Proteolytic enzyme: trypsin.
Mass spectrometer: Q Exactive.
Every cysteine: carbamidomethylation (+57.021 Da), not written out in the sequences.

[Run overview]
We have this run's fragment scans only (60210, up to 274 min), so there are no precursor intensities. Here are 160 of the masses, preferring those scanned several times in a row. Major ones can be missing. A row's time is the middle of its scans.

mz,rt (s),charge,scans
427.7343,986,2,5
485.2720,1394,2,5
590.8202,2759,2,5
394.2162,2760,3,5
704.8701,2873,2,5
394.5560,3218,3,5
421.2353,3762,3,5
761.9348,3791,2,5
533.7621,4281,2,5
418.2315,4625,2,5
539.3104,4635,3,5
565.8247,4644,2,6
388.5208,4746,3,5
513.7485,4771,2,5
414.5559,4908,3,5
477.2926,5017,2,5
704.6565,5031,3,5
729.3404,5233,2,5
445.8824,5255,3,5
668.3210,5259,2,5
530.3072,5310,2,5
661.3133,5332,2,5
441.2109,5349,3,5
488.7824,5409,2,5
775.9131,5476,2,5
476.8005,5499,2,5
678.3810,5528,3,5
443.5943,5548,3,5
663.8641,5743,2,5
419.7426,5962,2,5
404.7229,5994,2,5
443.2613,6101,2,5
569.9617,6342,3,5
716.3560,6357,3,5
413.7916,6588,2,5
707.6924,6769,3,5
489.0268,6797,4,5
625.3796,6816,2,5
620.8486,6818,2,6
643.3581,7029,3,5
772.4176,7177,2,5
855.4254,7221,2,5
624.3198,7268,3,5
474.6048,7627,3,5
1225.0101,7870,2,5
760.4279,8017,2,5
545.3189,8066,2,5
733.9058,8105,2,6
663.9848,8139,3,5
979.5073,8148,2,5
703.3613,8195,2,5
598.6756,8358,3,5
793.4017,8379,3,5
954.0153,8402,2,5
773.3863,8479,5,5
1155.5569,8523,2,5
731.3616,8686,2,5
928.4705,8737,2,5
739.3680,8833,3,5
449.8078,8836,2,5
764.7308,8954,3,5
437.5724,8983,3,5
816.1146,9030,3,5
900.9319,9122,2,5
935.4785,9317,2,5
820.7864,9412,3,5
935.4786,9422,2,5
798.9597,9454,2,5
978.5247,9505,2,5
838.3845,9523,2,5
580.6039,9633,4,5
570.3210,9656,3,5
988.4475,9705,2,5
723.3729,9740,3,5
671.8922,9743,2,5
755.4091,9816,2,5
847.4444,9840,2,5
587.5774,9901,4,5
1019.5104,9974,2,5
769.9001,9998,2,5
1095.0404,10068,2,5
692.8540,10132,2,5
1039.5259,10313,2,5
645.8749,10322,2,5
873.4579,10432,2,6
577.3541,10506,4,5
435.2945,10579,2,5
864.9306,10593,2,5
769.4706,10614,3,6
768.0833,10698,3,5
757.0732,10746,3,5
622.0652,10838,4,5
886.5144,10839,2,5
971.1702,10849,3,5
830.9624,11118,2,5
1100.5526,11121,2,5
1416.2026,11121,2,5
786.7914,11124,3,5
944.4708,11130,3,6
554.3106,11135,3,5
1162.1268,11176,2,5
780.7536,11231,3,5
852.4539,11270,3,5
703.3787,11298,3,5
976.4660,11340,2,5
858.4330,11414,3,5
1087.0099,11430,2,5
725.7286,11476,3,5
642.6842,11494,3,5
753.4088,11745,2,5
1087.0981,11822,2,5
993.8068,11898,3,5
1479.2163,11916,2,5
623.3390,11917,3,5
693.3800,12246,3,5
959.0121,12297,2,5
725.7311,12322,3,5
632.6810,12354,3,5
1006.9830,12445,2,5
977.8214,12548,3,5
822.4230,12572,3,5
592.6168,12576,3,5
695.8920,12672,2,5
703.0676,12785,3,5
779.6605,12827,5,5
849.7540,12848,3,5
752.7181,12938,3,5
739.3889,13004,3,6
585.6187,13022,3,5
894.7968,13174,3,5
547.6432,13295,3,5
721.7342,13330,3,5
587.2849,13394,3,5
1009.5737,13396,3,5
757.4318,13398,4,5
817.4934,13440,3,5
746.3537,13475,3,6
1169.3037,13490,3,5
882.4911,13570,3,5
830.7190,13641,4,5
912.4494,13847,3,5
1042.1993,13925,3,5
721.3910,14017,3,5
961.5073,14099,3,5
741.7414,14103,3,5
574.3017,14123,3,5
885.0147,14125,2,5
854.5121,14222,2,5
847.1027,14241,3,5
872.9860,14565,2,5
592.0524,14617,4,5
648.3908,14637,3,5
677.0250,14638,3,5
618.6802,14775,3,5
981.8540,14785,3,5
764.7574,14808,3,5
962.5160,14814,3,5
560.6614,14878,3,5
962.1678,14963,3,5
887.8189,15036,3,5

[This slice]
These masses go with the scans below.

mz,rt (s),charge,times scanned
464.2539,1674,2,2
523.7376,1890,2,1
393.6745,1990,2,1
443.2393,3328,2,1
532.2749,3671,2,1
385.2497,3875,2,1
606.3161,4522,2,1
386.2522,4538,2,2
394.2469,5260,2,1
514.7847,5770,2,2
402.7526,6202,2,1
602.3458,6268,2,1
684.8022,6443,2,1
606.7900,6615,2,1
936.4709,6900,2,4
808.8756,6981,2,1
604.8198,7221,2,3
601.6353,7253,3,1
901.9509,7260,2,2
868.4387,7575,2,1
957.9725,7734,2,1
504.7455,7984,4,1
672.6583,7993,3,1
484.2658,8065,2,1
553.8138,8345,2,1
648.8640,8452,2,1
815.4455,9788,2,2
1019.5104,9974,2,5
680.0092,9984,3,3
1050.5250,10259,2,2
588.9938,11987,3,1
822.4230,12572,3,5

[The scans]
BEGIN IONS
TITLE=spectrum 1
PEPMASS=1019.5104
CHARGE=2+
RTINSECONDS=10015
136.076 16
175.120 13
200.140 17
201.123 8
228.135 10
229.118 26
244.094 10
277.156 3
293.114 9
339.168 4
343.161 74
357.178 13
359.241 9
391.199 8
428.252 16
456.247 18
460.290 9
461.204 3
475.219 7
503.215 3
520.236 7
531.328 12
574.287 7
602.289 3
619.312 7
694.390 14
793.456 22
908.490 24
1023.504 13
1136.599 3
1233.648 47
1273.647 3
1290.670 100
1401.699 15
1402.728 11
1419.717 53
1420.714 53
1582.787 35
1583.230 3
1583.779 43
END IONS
Interpretation: VENLYEGPLDDVYATAIR
Assignment confidence: 99%
What each peak is: 136.076 = immonium Y | 175.120 = y1 | 200.140 = internal NL-28 | 201.123 = a2 | 228.135 = internal NL | 229.118 = b2 | 244.094 = internal EN | 277.156 = internal LY | 293.114 = internal YE | 339.168 = internal ENL-18 | 343.161 = b3 | 357.178 = internal ENL | 359.241 = y3 | 391.199 = internal NLY | 428.252 = a4 | 456.247 = b4 | 460.290 = y4 | 531.328 = y5 | 602.289 = b5-17 | 619.312 = b5 | 694.390 = y6 | 793.456 = y7 | 908.490 = y8 | 1023.504 = y9 | 1136.599 = y10 | 1233.648 = y11 | 1273.647 = y12-17 | 1290.670 = y12 | 1401.699 = y13-18 | 1419.717 = y13 | 1420.714 = y13+i | 1582.787 = y14 | 1583.779 = y14+i

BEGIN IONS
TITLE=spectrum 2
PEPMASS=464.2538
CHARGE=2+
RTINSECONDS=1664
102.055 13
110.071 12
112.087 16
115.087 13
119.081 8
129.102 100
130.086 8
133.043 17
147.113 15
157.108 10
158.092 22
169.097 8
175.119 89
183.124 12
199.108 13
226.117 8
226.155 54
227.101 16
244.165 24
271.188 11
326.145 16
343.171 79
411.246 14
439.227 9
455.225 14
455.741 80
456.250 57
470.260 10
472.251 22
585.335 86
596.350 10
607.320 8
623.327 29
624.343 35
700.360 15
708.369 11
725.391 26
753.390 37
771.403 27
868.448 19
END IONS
Interpretation: RADLPAER
Assignment confidence: 99%
What each peak is: 102.055 = immonium E | 112.087 = immonium R-17 | 157.108 = y1-18 | 158.092 = y1-17 | 169.097 = internal PA | 175.119 = y1 | 326.145 = b3-17 | 343.171 = b3 | 439.227 = b4-17 | 455.225 = y4-17 | 455.741 = precursor-17^2 | 456.250 = b4 | 472.251 = y4 | 585.335 = y5 | 596.350 = a6 | 607.320 = b6-17 | 624.343 = b6 | 700.360 = y6 | 725.391 = a7 | 753.390 = b7 | 771.403 = y7

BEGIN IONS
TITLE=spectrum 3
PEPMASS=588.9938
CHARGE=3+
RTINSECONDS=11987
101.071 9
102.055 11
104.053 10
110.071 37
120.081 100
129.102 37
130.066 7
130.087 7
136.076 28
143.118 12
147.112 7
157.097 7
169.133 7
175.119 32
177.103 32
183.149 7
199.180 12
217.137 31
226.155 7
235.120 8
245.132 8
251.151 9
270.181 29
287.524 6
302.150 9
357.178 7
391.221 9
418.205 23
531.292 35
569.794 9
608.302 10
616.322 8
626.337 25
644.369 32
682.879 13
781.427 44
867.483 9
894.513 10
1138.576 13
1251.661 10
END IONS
Interpretation: VGLMILDEIHLLGADR
Assignment confidence: 99%
What each peak is: 102.055 = immonium E | 104.053 = immonium M | 110.071 = immonium H | 129.102 = a2 | 157.097 = b2 | 175.119 = y1 | 217.137 = internal LM-28 | 245.132 = internal LM | 251.151 = internal IH | 270.181 = b3 | 302.150 = internal GLM | 357.178 = internal LGAD | 391.221 = y7^2 | 418.205 = y4 | 531.292 = y5 | 569.794 = y10^2 | 626.337 = y11^2 | 644.369 = y6 | 682.879 = y12^2 | 781.427 = y7 | 894.513 = y8 | 1138.576 = y10 | 1251.661 = y11

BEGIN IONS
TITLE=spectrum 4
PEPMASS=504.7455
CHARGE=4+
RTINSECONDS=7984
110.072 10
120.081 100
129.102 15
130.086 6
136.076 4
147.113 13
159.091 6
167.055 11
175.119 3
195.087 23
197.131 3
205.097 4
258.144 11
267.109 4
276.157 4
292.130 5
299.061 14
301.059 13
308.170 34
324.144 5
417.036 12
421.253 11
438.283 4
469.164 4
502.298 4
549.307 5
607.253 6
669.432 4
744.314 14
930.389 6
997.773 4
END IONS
Interpretation: GHILQFSGFVWHESDEK
Assignment confidence: 99%
What each peak is: 110.072 = immonium H | 120.081 = immonium F | 129.102 = y1-18 | 130.086 = y1-17 | 147.113 = y1 | 159.091 = immonium W | 195.087 = b2 | 205.097 = internal GF | 258.144 = y2-18 | 267.109 = internal HE | 276.157 = y2 | 292.130 = internal FSG | 308.170 = b3 | 324.144 = internal WH | 421.253 = b4 | 469.164 = internal HESD | 502.298 = internal ILQF | 549.307 = b5 | 607.253 = y5 | 744.314 = y6 | 930.389 = y7

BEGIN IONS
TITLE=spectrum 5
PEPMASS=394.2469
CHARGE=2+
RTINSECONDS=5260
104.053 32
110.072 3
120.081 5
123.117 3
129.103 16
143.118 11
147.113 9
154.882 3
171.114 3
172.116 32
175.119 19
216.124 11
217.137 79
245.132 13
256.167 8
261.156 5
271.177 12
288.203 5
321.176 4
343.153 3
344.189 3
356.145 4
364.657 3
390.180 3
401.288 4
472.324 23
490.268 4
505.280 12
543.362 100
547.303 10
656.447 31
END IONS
Interpretation: MLAAILR
Assignment confidence: 98%
What each peak is: 104.053 = immonium M | 175.119 = y1 | 217.137 = a2 | 245.132 = b2 | 256.167 = internal LAA | 271.177 = y2-17 | 288.203 = y2 | 401.288 = y3 | 472.324 = y4 | 543.362 = y5 | 656.447 = y6

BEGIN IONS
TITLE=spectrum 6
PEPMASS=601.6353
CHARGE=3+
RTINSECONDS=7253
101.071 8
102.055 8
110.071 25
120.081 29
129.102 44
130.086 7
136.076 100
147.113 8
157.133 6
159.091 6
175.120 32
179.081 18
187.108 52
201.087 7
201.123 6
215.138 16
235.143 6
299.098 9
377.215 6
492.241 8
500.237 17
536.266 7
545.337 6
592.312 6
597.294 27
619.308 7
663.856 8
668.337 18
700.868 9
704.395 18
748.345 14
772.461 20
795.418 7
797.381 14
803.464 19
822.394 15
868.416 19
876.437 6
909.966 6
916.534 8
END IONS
Interpretation: TTQVTQYLAEAGYTTR
Assignment confidence: 90%
What each peak is: 101.071 = immonium Q | 102.055 = immonium E | 136.076 = immonium Y | 175.120 = y1 | 377.215 = y3 | 597.294 = y5 | 668.337 = y6 | 797.381 = y7 | 822.394 = b7 | 868.416 = y8

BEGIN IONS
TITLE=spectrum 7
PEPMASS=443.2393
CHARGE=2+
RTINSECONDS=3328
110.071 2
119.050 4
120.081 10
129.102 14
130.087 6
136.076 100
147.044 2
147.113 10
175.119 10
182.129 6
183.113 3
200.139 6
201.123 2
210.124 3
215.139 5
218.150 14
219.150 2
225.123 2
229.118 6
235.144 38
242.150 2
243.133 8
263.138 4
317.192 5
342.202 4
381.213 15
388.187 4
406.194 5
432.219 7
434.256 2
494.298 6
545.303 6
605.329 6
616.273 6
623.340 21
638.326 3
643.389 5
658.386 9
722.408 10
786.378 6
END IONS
Interpretation: YVELYAK
Assignment confidence: 99%
What each peak is: 129.102 = y1-18 | 130.087 = y1-17 | 136.076 = immonium Y | 147.113 = y1 | 200.139 = y2-18 | 201.123 = y2-17 | 215.139 = internal EL-28 | 218.150 = y2 | 225.123 = internal EL-18 | 229.118 = internal VE | 235.144 = a2 | 243.133 = internal EL | 263.138 = b2 | 342.202 = internal VEL | 381.213 = y3 | 388.187 = internal ELY-18 | 406.194 = internal ELY | 494.298 = y4 | 605.329 = y5-18 | 623.340 = y5 | 722.408 = y6

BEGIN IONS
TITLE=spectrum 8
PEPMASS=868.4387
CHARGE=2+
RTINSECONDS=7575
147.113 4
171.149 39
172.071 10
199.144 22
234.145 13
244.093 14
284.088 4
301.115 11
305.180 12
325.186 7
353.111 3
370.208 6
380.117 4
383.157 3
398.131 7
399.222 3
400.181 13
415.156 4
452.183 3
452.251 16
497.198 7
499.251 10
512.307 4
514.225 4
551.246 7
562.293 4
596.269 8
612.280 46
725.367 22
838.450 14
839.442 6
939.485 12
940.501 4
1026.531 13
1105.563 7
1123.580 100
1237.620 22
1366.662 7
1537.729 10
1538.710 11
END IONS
Interpretation: VVGNENPSTLICFASK
Assignment confidence: 99%
What each peak is: 147.113 = y1 | 171.149 = a2 | 172.071 = internal GN | 199.144 = b2 | 234.145 = y2 | 244.093 = internal NE | 301.115 = internal GNE | 305.180 = y3 | 370.208 = b4 | 399.222 = internal PSTL | 400.181 = internal VGNE | 415.156 = internal GNEN | 452.251 = y4 | 499.251 = b5 | 512.307 = internal PSTLI | 562.293 = y10^2 | 596.269 = b6-17 | 612.280 = y5 | 725.367 = y6 | 838.450 = y7 | 939.485 = y8 | 1026.531 = y9 | 1105.563 = y10-18 | 1123.580 = y10 | 1237.620 = y11 | 1366.662 = y12 | 1537.729 = y14

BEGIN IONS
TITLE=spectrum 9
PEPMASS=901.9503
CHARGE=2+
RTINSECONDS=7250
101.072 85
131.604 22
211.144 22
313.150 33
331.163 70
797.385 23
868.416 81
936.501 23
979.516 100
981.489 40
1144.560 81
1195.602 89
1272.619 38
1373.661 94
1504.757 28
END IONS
Interpretation: TTQVTQYLAEAGYTTR
Assignment confidence: 90%
What each peak is: 101.072 = immonium Q | 313.150 = b3-18 | 331.163 = b3 | 797.385 = y7 | 868.416 = y8 | 981.489 = y9 | 1144.560 = y10 | 1272.619 = y11 | 1373.661 = y12

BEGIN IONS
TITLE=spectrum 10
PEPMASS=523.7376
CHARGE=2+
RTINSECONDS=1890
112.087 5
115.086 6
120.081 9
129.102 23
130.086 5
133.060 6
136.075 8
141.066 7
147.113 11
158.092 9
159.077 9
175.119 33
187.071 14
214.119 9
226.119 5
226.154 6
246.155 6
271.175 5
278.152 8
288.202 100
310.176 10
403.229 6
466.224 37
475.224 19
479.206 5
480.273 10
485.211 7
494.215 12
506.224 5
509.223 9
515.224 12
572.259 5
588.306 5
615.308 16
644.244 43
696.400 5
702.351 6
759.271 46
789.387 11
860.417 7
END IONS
Interpretation: DCRPDDLR
Assignment confidence: 99%
What each peak is: 112.087 = immonium R-17 | 158.092 = y1-17 | 175.119 = y1 | 271.175 = y2-17 | 288.202 = y2 | 403.229 = y3 | 466.224 = y7^2 | 515.224 = precursor-17^2 | 615.308 = y5 | 644.244 = b5 | 759.271 = b6

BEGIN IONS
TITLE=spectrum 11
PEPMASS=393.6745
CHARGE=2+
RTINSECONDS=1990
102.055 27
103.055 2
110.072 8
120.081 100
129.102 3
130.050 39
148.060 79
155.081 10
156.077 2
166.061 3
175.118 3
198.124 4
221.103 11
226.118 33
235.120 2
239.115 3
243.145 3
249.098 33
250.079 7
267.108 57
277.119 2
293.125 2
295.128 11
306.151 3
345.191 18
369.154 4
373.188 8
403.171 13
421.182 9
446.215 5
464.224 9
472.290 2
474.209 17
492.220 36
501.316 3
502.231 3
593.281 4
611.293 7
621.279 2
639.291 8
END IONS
Interpretation: EHPGAFE
Assignment confidence: 99%
What each peak is: 102.055 = a1 | 110.072 = immonium H | 120.081 = immonium F | 130.050 = y1-18 | 148.060 = y1 | 155.081 = internal PG | 226.118 = internal PGA | 235.120 = internal HP | 239.115 = a2 | 249.098 = b2-18 | 267.108 = b2 | 277.119 = y2-18 | 295.128 = y2 | 373.188 = internal PGAF | 403.171 = b4-18 | 421.182 = b4 | 464.224 = a5 | 474.209 = b5-18 | 492.220 = b5 | 502.231 = y5-18 | 611.293 = a6 | 621.279 = b6-18 | 639.291 = b6

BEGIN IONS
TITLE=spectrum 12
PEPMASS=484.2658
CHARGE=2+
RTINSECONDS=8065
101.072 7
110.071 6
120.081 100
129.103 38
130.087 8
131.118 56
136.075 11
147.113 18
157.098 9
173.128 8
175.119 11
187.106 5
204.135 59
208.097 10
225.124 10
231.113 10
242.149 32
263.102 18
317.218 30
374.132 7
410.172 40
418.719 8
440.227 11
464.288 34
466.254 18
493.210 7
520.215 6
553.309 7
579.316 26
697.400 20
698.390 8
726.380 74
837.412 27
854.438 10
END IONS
Interpretation: LQFDFLGK
Assignment confidence: 99%
What each peak is: 101.072 = immonium Q | 120.081 = immonium F | 129.103 = y1-18 | 130.087 = y1-17 | 147.113 = y1 | 187.106 = y2-17 | 204.135 = y2 | 225.124 = b2-17 | 242.149 = b2 | 263.102 = internal FD | 317.218 = y3 | 410.172 = internal FDF | 418.719 = y7-18^2 | 464.288 = y4 | 579.316 = y5 | 726.380 = y6 | 837.412 = y7-17 | 854.438 = y7

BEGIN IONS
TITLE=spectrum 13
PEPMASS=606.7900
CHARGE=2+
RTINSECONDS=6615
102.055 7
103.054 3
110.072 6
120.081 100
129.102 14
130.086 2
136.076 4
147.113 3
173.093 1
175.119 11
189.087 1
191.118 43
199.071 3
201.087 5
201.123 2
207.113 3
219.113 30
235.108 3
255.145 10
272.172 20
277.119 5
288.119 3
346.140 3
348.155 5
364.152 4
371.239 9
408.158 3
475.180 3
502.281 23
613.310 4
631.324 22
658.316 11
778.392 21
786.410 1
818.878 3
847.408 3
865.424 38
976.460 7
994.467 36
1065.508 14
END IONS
Interpretation: FAESFEMVPR
Assignment confidence: 99%
What each peak is: 102.055 = immonium E | 120.081 = immonium F | 173.093 = internal AE-28 | 175.119 = y1 | 191.118 = a2 | 201.087 = internal AE | 207.113 = internal SF-28 | 219.113 = b2 | 235.108 = internal SF | 255.145 = y2-17 | 272.172 = y2 | 277.119 = internal FE | 288.119 = internal AES | 346.140 = internal ESF-18 | 348.155 = b3 | 364.152 = internal ESF | 371.239 = y3 | 408.158 = internal FEM | 502.281 = y4 | 613.310 = y5-18 | 631.324 = y5 | 778.392 = y6 | 847.408 = y7-18 | 865.424 = y7 | 976.460 = y8-18 | 994.467 = y8 | 1065.508 = y9

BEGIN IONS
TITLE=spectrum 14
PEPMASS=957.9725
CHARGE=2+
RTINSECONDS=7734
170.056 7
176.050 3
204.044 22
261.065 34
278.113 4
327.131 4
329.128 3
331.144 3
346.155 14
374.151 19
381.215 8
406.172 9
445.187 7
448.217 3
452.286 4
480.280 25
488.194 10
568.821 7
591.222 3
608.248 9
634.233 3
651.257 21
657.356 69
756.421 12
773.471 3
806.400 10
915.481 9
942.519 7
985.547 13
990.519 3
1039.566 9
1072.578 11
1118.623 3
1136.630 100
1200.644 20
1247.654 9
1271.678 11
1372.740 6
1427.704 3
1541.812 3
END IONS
Interpretation: (carb)-CGINYQPPSVVPGGDLAK
Assignment confidence: 90%
What each peak is: 176.050 = a1 | 204.044 = b1 | 261.065 = b2 | 278.113 = internal NY | 327.131 = internal PGGD | 346.155 = a3 | 374.151 = b3 | 381.215 = internal PPSV | 406.172 = internal NYQ | 448.217 = internal GINY | 480.280 = internal PPSVV | 488.194 = b4 | 568.821 = y12^2 | 634.233 = b5-17 | 651.257 = b5 | 657.356 = y7 | 756.421 = y8 | 942.519 = y10 | 1039.566 = y11 | 1118.623 = y12-18 | 1136.630 = y12 | 1247.654 = y13-17 | 1541.812 = y15

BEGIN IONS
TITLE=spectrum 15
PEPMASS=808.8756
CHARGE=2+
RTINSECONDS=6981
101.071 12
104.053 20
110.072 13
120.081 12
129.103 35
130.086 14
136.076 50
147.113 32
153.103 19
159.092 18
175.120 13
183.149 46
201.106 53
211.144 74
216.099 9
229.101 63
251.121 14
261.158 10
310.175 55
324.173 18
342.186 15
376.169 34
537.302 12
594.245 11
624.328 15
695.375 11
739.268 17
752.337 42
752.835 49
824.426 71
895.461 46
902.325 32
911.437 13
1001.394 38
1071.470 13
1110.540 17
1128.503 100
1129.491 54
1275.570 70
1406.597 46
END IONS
Interpretation: LPMFGCTDASQVYK
Assignment confidence: 99%
What each peak is: 101.071 = immonium Q | 104.053 = immonium M | 120.081 = immonium F | 129.103 = y1-18 | 130.086 = y1-17 | 136.076 = immonium Y | 147.113 = y1 | 183.149 = a2 | 201.106 = internal PM-28 | 211.144 = b2 | 216.099 = internal SQ | 229.101 = internal PM | 310.175 = y2 | 324.173 = b3-18 | 342.186 = b3 | 376.169 = internal PMF | 537.302 = y4 | 624.328 = y5 | 695.375 = y6 | 752.337 = y13^2 | 752.835 = y13^2+i | 911.437 = y8 | 1071.470 = y9 | 1128.503 = y10 | 1275.570 = y11 | 1406.597 = y12

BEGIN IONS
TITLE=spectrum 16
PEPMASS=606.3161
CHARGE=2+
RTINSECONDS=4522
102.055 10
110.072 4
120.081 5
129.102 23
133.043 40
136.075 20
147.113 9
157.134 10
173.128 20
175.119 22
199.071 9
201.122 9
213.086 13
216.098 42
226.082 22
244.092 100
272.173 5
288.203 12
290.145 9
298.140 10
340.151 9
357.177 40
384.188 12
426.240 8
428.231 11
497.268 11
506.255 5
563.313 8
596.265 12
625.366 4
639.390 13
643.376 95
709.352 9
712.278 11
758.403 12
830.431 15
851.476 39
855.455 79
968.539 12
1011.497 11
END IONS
Interpretation: NELPDPSAQLK
Assignment confidence: 99%
What each peak is: 102.055 = immonium E | 129.102 = y1-18 | 147.113 = y1 | 213.086 = internal PD | 216.098 = a2 | 226.082 = b2-18 | 244.092 = b2 | 340.151 = b3-17 | 357.177 = b3 | 384.188 = internal PSAQ | 428.231 = y8^2 | 497.268 = internal PSAQL | 596.265 = internal PDPSAQ | 625.366 = y6-18 | 643.376 = y6 | 758.403 = y7 | 855.455 = y8 | 968.539 = y9

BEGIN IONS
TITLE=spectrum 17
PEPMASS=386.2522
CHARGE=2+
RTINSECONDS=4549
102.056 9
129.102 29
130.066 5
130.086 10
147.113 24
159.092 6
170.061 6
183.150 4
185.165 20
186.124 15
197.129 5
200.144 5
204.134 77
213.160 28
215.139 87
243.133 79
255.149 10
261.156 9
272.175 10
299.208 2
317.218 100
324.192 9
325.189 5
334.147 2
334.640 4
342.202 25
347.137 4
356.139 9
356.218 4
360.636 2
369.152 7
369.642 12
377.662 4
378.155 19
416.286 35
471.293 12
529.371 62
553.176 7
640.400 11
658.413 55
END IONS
Interpretation: IEIVLGK
Assignment confidence: 85%
Next best: LEIVLGK, probability 10%
What each peak is (top candidate): 102.056 = immonium E | 129.102 = y1-18 | 130.086 = y1-17 | 147.113 = y1 | 185.165 = internal IV-28 | 186.124 = y2-18 | 204.134 = y2 | 213.160 = internal IV | 215.139 = a2 | 243.133 = b2 | 299.208 = y3-18 | 317.218 = y3 | 324.192 = internal EIV-18 | 342.202 = internal EIV | 356.218 = b3 | 416.286 = y4 | 529.371 = y5 | 640.400 = y6-18 | 658.413 = y6

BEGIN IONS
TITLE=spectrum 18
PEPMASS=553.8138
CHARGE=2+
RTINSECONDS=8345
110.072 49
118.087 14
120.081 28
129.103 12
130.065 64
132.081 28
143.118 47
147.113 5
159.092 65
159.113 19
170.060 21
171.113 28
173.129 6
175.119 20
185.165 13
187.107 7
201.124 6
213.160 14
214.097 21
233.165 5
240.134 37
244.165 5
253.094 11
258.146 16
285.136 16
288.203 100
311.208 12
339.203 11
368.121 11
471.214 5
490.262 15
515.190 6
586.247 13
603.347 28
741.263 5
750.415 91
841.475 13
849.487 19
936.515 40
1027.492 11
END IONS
Interpretation: GLSVFISDIR
Assignment confidence: 99%
What each peak is: 120.081 = immonium F | 143.118 = a2 | 159.113 = internal SV-28 | 171.113 = b2 | 173.129 = internal LS-28 | 175.119 = y1 | 187.107 = internal SV | 201.124 = internal LS | 240.134 = b3-18 | 258.146 = b3 | 288.203 = y2 | 339.203 = b4-18 | 490.262 = y4 | 603.347 = y5 | 750.415 = y6 | 849.487 = y7 | 936.515 = y8

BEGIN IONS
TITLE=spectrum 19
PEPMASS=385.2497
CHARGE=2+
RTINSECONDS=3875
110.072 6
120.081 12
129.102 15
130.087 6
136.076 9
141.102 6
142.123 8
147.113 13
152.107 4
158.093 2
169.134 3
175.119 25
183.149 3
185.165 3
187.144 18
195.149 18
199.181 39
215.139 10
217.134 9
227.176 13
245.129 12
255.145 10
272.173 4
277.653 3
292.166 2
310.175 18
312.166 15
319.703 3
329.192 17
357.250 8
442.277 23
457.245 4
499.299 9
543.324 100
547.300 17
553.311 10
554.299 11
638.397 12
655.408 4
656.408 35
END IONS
Interpretation: LLTIGPR
Assignment confidence: 70%
Next best: ILTLGPR, probability 30%
What each peak is (top candidate): 158.093 = y1-17 | 175.119 = y1 | 187.144 = internal LT-28 | 199.181 = a2 | 215.139 = internal LT | 227.176 = b2 | 255.145 = y2-17 | 272.173 = y2 | 312.166 = y3-17 | 319.703 = y6-18^2 | 329.192 = y3 | 442.277 = y4 | 543.324 = y5 | 638.397 = y6-18 | 656.408 = y6

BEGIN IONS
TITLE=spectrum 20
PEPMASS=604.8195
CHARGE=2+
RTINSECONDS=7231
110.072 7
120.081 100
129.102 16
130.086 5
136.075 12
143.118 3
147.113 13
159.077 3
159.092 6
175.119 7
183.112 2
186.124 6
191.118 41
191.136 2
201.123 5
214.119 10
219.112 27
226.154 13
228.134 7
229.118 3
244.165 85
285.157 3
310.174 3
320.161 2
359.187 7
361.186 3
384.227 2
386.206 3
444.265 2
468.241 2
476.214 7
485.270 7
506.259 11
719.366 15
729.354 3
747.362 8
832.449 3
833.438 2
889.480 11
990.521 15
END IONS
Interpretation: FATGINVFDPK
Assignment confidence: 99%
What each peak is: 120.081 = immonium F | 129.102 = y1-18 | 130.086 = y1-17 | 147.113 = y1 | 159.077 = internal TG | 186.124 = internal NV-28 | 191.118 = a2 | 214.119 = internal NV | 219.112 = b2 | 226.154 = y2-18 | 228.134 = internal IN | 244.165 = y2 | 285.157 = internal GIN | 320.161 = b3 | 359.187 = y3 | 361.186 = internal NVF | 386.206 = internal TGIN | 476.214 = internal NVFD | 506.259 = y4 | 719.366 = y6 | 832.449 = y7 | 889.480 = y8 | 990.521 = y9

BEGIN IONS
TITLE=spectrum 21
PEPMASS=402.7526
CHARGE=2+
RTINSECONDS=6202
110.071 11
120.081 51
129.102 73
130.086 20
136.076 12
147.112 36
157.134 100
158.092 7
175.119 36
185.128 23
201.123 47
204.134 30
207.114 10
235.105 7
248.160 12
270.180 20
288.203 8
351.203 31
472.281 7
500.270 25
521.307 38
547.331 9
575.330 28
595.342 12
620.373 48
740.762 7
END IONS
Interpretation: AIVGLFGK
Assignment confidence: 85%
Next best: anything else, probability 15%
What each peak is: 120.081 = immonium F | 129.102 = y1-18 | 130.086 = y1-17 | 147.112 = y1 | 157.134 = a2 | 185.128 = b2 | 204.134 = y2 | 270.180 = internal IVG | 351.203 = y3 | 521.307 = y5 | 620.373 = y6

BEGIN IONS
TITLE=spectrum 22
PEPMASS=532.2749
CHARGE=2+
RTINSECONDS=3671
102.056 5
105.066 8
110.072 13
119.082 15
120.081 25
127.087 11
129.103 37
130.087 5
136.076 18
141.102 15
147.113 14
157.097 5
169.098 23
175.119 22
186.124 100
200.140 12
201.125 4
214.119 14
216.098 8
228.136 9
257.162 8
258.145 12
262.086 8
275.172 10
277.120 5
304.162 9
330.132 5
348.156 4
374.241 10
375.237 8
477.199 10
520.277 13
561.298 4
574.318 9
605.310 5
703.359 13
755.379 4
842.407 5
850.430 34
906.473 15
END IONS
Interpretation: NVFEAEVQK
Assignment confidence: 99%
What each peak is: 102.056 = immonium E | 120.081 = immonium F | 129.103 = y1-18 | 130.087 = y1-17 | 147.113 = y1 | 186.124 = a2 | 200.140 = internal VQ-28 | 214.119 = b2 | 228.136 = internal VQ | 257.162 = y2-18 | 258.145 = y2-17 | 275.172 = y2 | 277.120 = internal FE | 330.132 = internal EAE | 348.156 = internal FEA | 374.241 = y3 | 477.199 = internal FEAE | 574.318 = y5 | 703.359 = y6 | 850.430 = y7

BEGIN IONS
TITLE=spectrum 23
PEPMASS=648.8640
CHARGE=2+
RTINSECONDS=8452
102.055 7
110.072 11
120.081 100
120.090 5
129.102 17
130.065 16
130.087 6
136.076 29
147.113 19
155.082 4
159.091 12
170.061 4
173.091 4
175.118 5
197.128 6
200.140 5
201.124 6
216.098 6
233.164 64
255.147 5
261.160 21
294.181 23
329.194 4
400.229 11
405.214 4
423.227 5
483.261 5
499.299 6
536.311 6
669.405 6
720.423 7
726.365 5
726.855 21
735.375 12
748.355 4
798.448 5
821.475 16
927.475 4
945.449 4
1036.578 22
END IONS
Interpretation: FLSQTAILEFK
Assignment confidence: 75%
Next best: FISQTAILEFK, probability 20%
What each peak is (top candidate): 102.055 = immonium E | 120.081 = immonium F | 129.102 = y1-18 | 130.087 = y1-17 | 147.113 = y1 | 155.082 = internal TA-18 | 173.091 = internal TA | 201.124 = internal LS | 216.098 = internal SQ | 233.164 = a2 | 261.160 = b2 | 294.181 = y2 | 405.214 = y3-18 | 423.227 = y3 | 536.311 = y4 | 720.423 = y6 | 821.475 = y7 | 1036.578 = y9

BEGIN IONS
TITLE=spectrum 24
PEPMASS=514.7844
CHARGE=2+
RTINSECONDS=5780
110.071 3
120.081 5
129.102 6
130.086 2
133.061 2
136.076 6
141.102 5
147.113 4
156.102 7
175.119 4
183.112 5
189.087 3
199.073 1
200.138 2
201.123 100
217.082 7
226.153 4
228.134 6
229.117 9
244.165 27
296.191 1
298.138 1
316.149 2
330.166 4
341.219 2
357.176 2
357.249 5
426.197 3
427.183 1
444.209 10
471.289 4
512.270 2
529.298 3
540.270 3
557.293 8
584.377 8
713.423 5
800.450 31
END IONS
Interpretation: DISELNLPK
Assignment confidence: 99%
What each peak is: 129.102 = y1-18 | 130.086 = y1-17 | 147.113 = y1 | 189.087 = internal SE-28 | 199.073 = internal SE-18 | 200.138 = internal LN-28 | 201.123 = a2 | 217.082 = internal SE | 226.153 = y2-18 | 228.134 = internal LN | 229.117 = b2 | 244.165 = y2 | 298.138 = b3-18 | 316.149 = b3 | 330.166 = internal ISE | 341.219 = internal LNL | 357.176 = internal ELN | 357.249 = y3 | 427.183 = b4-18 | 444.209 = internal SELN | 471.289 = y4 | 540.270 = b5-18 | 584.377 = y5 | 713.423 = y6 | 800.450 = y7

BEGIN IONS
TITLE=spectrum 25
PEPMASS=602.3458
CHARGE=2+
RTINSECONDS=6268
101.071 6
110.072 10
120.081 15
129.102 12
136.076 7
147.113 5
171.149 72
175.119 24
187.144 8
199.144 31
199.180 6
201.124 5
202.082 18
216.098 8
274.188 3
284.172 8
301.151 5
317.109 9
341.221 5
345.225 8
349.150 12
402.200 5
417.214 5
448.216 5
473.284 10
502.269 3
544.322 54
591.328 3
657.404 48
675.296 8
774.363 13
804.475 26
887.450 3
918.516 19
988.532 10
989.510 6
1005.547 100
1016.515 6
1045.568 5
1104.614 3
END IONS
Interpretation: VVSNFIAQAVR
Assignment confidence: 99%
What each peak is: 101.071 = immonium Q | 120.081 = immonium F | 171.149 = a2 | 175.119 = y1 | 199.144 = b2 | 202.082 = internal SN | 274.188 = y2 | 301.151 = internal VSN | 345.225 = y3 | 349.150 = internal SNF | 448.216 = internal VSNF | 473.284 = y4 | 544.322 = y5 | 657.404 = y6 | 804.475 = y7 | 918.516 = y8 | 1005.547 = y9 | 1104.614 = y10

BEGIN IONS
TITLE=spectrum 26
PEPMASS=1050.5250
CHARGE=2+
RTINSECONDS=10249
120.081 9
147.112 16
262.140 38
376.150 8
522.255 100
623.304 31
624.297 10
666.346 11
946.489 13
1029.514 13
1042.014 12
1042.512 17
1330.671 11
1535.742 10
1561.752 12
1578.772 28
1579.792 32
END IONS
Interpretation: (carb)-LLREDYLAQNAFTPYDK
Assignment confidence: 30%
Next best: anything else, probability 70%
What each peak is: 120.081 = immonium F | 147.112 = y1 | 262.140 = y2 | 376.150 = internal PYD | 522.255 = y4 | 623.304 = y5 | 946.489 = b7 | 1042.014 = precursor-17^2 | 1042.512 = precursor-17^2+i | 1330.671 = b11 | 1561.752 = b13-17 | 1578.772 = b13

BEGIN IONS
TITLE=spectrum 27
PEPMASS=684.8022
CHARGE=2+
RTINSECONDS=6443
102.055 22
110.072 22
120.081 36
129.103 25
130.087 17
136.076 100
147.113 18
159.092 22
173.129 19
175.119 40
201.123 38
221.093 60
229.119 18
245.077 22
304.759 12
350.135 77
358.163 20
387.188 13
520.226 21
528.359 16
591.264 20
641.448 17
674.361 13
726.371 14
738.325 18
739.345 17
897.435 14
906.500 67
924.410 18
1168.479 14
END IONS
Interpretation: LSDEWFADEEK
Assignment confidence: 98%
What each peak is: 102.055 = immonium E | 120.081 = immonium F | 129.103 = y1-18 | 130.087 = y1-17 | 147.113 = y1 | 159.092 = immonium W | 173.129 = a2 | 201.123 = b2 | 387.188 = y3-18 | 520.226 = y4 | 591.264 = y5 | 738.325 = y6 | 924.410 = y7 | 1168.479 = y9

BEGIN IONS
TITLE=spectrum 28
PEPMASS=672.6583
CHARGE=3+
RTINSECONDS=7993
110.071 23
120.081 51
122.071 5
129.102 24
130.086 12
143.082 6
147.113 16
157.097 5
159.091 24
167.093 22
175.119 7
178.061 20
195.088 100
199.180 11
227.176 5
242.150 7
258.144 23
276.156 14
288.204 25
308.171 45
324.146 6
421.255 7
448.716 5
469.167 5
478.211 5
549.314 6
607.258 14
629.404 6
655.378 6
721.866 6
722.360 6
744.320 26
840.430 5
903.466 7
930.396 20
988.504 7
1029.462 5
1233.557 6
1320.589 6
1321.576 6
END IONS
Same neutral mass as scan 4, in a different charge state and at about the same time. Shared peaks include that scan's b3, b4, b5, y1, y2, y5, y6 and y7.
Interpretation: GHILQFSGFVWHESDEK
Assignment confidence: 99%
What each peak is: 110.071 = immonium H | 120.081 = immonium F | 129.102 = y1-18 | 130.086 = y1-17 | 147.113 = y1 | 159.091 = immonium W | 167.093 = a2 | 195.088 = b2 | 199.180 = internal IL-28 | 227.176 = internal IL | 242.150 = internal LQ | 258.144 = y2-18 | 276.156 = y2 | 308.171 = b3 | 324.146 = internal WH | 421.255 = b4 | 469.167 = internal HESD | 478.211 = y4 | 549.314 = b5 | 607.258 = y5 | 744.320 = y6 | 840.430 = b8 | 930.396 = y7 | 1029.462 = y8 | 1233.557 = y10 | 1320.589 = y11

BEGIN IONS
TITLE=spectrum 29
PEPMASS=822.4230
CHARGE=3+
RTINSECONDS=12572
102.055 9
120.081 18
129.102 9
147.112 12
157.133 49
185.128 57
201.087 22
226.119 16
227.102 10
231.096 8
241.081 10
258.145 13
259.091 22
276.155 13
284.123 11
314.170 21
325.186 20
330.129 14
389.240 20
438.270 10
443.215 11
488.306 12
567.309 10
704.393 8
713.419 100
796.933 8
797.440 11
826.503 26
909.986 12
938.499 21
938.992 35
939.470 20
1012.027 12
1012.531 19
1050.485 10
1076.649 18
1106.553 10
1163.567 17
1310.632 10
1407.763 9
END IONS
Interpretation: LAEEFGPEWAMQHIIPQVLEK
Assignment confidence: 99%
What each peak is: 102.055 = immonium E | 120.081 = immonium F | 129.102 = y1-18 | 147.112 = y1 | 157.133 = a2 | 185.128 = b2 | 201.087 = internal AE | 226.119 = internal PQ | 227.102 = internal PE | 231.096 = internal EE-28 | 241.081 = internal EE-18 | 258.145 = y2-18 | 259.091 = internal EE | 276.155 = y2 | 284.123 = internal GPE | 314.170 = b3 | 325.186 = internal PQV | 330.129 = internal AEE | 389.240 = y3 | 438.270 = internal IPQV | 443.215 = b4 | 488.306 = y4 | 713.419 = y6 | 796.933 = y13^2 | 797.440 = y13^2+i | 826.503 = y7 | 909.986 = y15^2 | 938.499 = y16^2 | 1012.027 = y17^2 | 1012.531 = y17^2+i | 1076.649 = y9

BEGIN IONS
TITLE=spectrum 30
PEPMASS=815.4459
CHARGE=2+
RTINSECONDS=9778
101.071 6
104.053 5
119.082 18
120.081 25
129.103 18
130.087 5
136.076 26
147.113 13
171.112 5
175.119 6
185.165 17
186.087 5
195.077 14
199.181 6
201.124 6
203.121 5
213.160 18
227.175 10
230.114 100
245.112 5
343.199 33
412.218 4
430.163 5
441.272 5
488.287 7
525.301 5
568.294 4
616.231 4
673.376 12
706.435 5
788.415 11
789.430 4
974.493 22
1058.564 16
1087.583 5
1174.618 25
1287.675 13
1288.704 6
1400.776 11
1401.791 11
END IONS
Interpretation: unknown

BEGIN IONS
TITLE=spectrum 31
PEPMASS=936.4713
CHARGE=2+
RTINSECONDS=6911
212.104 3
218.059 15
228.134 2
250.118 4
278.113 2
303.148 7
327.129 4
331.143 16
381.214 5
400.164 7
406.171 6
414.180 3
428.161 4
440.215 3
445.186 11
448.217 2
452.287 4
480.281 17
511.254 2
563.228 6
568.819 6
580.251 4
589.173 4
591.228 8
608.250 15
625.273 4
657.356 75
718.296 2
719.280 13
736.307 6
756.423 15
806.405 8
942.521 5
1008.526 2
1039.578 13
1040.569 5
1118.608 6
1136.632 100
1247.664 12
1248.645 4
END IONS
Against scan 14, this peptide measures about 43.00 Da lighter. Recurring here: scan 14's y7, y8, y10, y11, y12 and y12^2. Moved by the same mass: that scan's b2 to 218.059, b3 to 331.143, b4 to 445.186, b5 to 608.250.
Interpretation: CGINYQPPSVVPGGDLAK
Assignment confidence: 99%
What each peak is: 212.104 = internal PGG | 218.059 = b2 | 228.134 = internal IN | 250.118 = internal NY-28 | 278.113 = internal NY | 303.148 = a3 | 327.129 = internal PGGD | 331.143 = b3 | 381.214 = internal PPSV | 406.171 = internal NYQ | 428.161 = b4-17 | 440.215 = internal PGGDL | 445.186 = b4 | 448.217 = internal GINY | 480.281 = internal PPSVV | 511.254 = internal PGGDLA | 568.819 = y12^2 | 580.251 = a5 | 591.228 = b5-17 | 608.250 = b5 | 657.356 = y7 | 718.296 = b6-18 | 719.280 = b6-17 | 736.307 = b6 | 756.423 = y8 | 942.521 = y10 | 1039.578 = y11 | 1136.632 = y12 | 1247.664 = y13-17

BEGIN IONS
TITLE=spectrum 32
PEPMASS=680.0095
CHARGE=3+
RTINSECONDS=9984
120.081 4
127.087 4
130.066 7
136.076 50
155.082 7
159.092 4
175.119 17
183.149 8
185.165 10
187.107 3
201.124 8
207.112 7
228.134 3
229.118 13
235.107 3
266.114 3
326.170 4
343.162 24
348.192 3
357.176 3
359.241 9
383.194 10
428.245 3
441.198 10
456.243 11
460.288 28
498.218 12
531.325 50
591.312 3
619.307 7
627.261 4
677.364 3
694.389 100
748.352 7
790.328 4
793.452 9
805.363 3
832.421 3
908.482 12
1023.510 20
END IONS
Same neutral mass as scan 1, in a different charge state. Recurring here: that scan's y1, y3, y4, y5, y6, y7, y8 and y9.
Interpretation: VENLYEGPLDDVYATAIR
Assignment confidence: 99%
What each peak is: 127.087 = internal GP-28 | 136.076 = immonium Y | 155.082 = internal GP | 175.119 = y1 | 201.124 = a2 | 207.112 = internal YA-28 | 228.134 = internal NL | 229.118 = b2 | 235.107 = internal YA | 326.170 = internal PLD | 343.162 = b3 | 357.176 = internal ENL | 359.241 = y3 | 383.194 = internal GPLD | 441.198 = internal PLDD | 456.243 = b4 | 460.288 = y4 | 531.325 = y5 | 591.312 = a5 | 619.307 = b5 | 677.364 = y6-17 | 694.389 = y6 | 748.352 = b6 | 793.452 = y7 | 908.482 = y8 | 1023.510 = y9

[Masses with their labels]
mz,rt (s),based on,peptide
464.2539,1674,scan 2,RADLPAER
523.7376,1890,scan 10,DCRPDDLR
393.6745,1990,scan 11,EHPGAFE
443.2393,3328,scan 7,YVELYAK
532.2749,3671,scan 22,NVFEAEVQK
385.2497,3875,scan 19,LLTIGPR (I or L uncertain)
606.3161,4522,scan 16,NELPDPSAQLK
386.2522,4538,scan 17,IEIVLGK
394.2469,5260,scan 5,MLAAILR
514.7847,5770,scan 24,DISELNLPK
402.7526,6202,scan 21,AIVGLFGK
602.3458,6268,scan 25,VVSNFIAQAVR
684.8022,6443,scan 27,LSDEWFADEEK
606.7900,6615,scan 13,FAESFEMVPR
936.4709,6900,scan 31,CGINYQPPSVVPGGDLAK
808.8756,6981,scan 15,LPMFGCTDASQVYK
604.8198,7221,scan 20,FATGINVFDPK
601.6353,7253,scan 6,TTQVTQYLAEAGYTTR
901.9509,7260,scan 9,TTQVTQYLAEAGYTTR
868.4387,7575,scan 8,VVGNENPSTLICFASK
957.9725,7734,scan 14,(carb)-CGINYQPPSVVPGGDLAK
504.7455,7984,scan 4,GHILQFSGFVWHESDEK
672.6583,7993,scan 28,GHILQFSGFVWHESDEK
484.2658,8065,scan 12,LQFDFLGK
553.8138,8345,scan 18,GLSVFISDIR
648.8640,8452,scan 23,FLSQTAILEFK (I or L uncertain)
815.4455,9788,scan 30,not assigned
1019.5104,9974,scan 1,VENLYEGPLDDVYATAIR
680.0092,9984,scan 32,VENLYEGPLDDVYATAIR
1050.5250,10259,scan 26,(carb)-LLREDYLAQNAFTPYDK (only a guess)
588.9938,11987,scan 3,VGLMILDEIHLLGADR
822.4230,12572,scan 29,LAEEFGPEWAMQHIIPQVLEK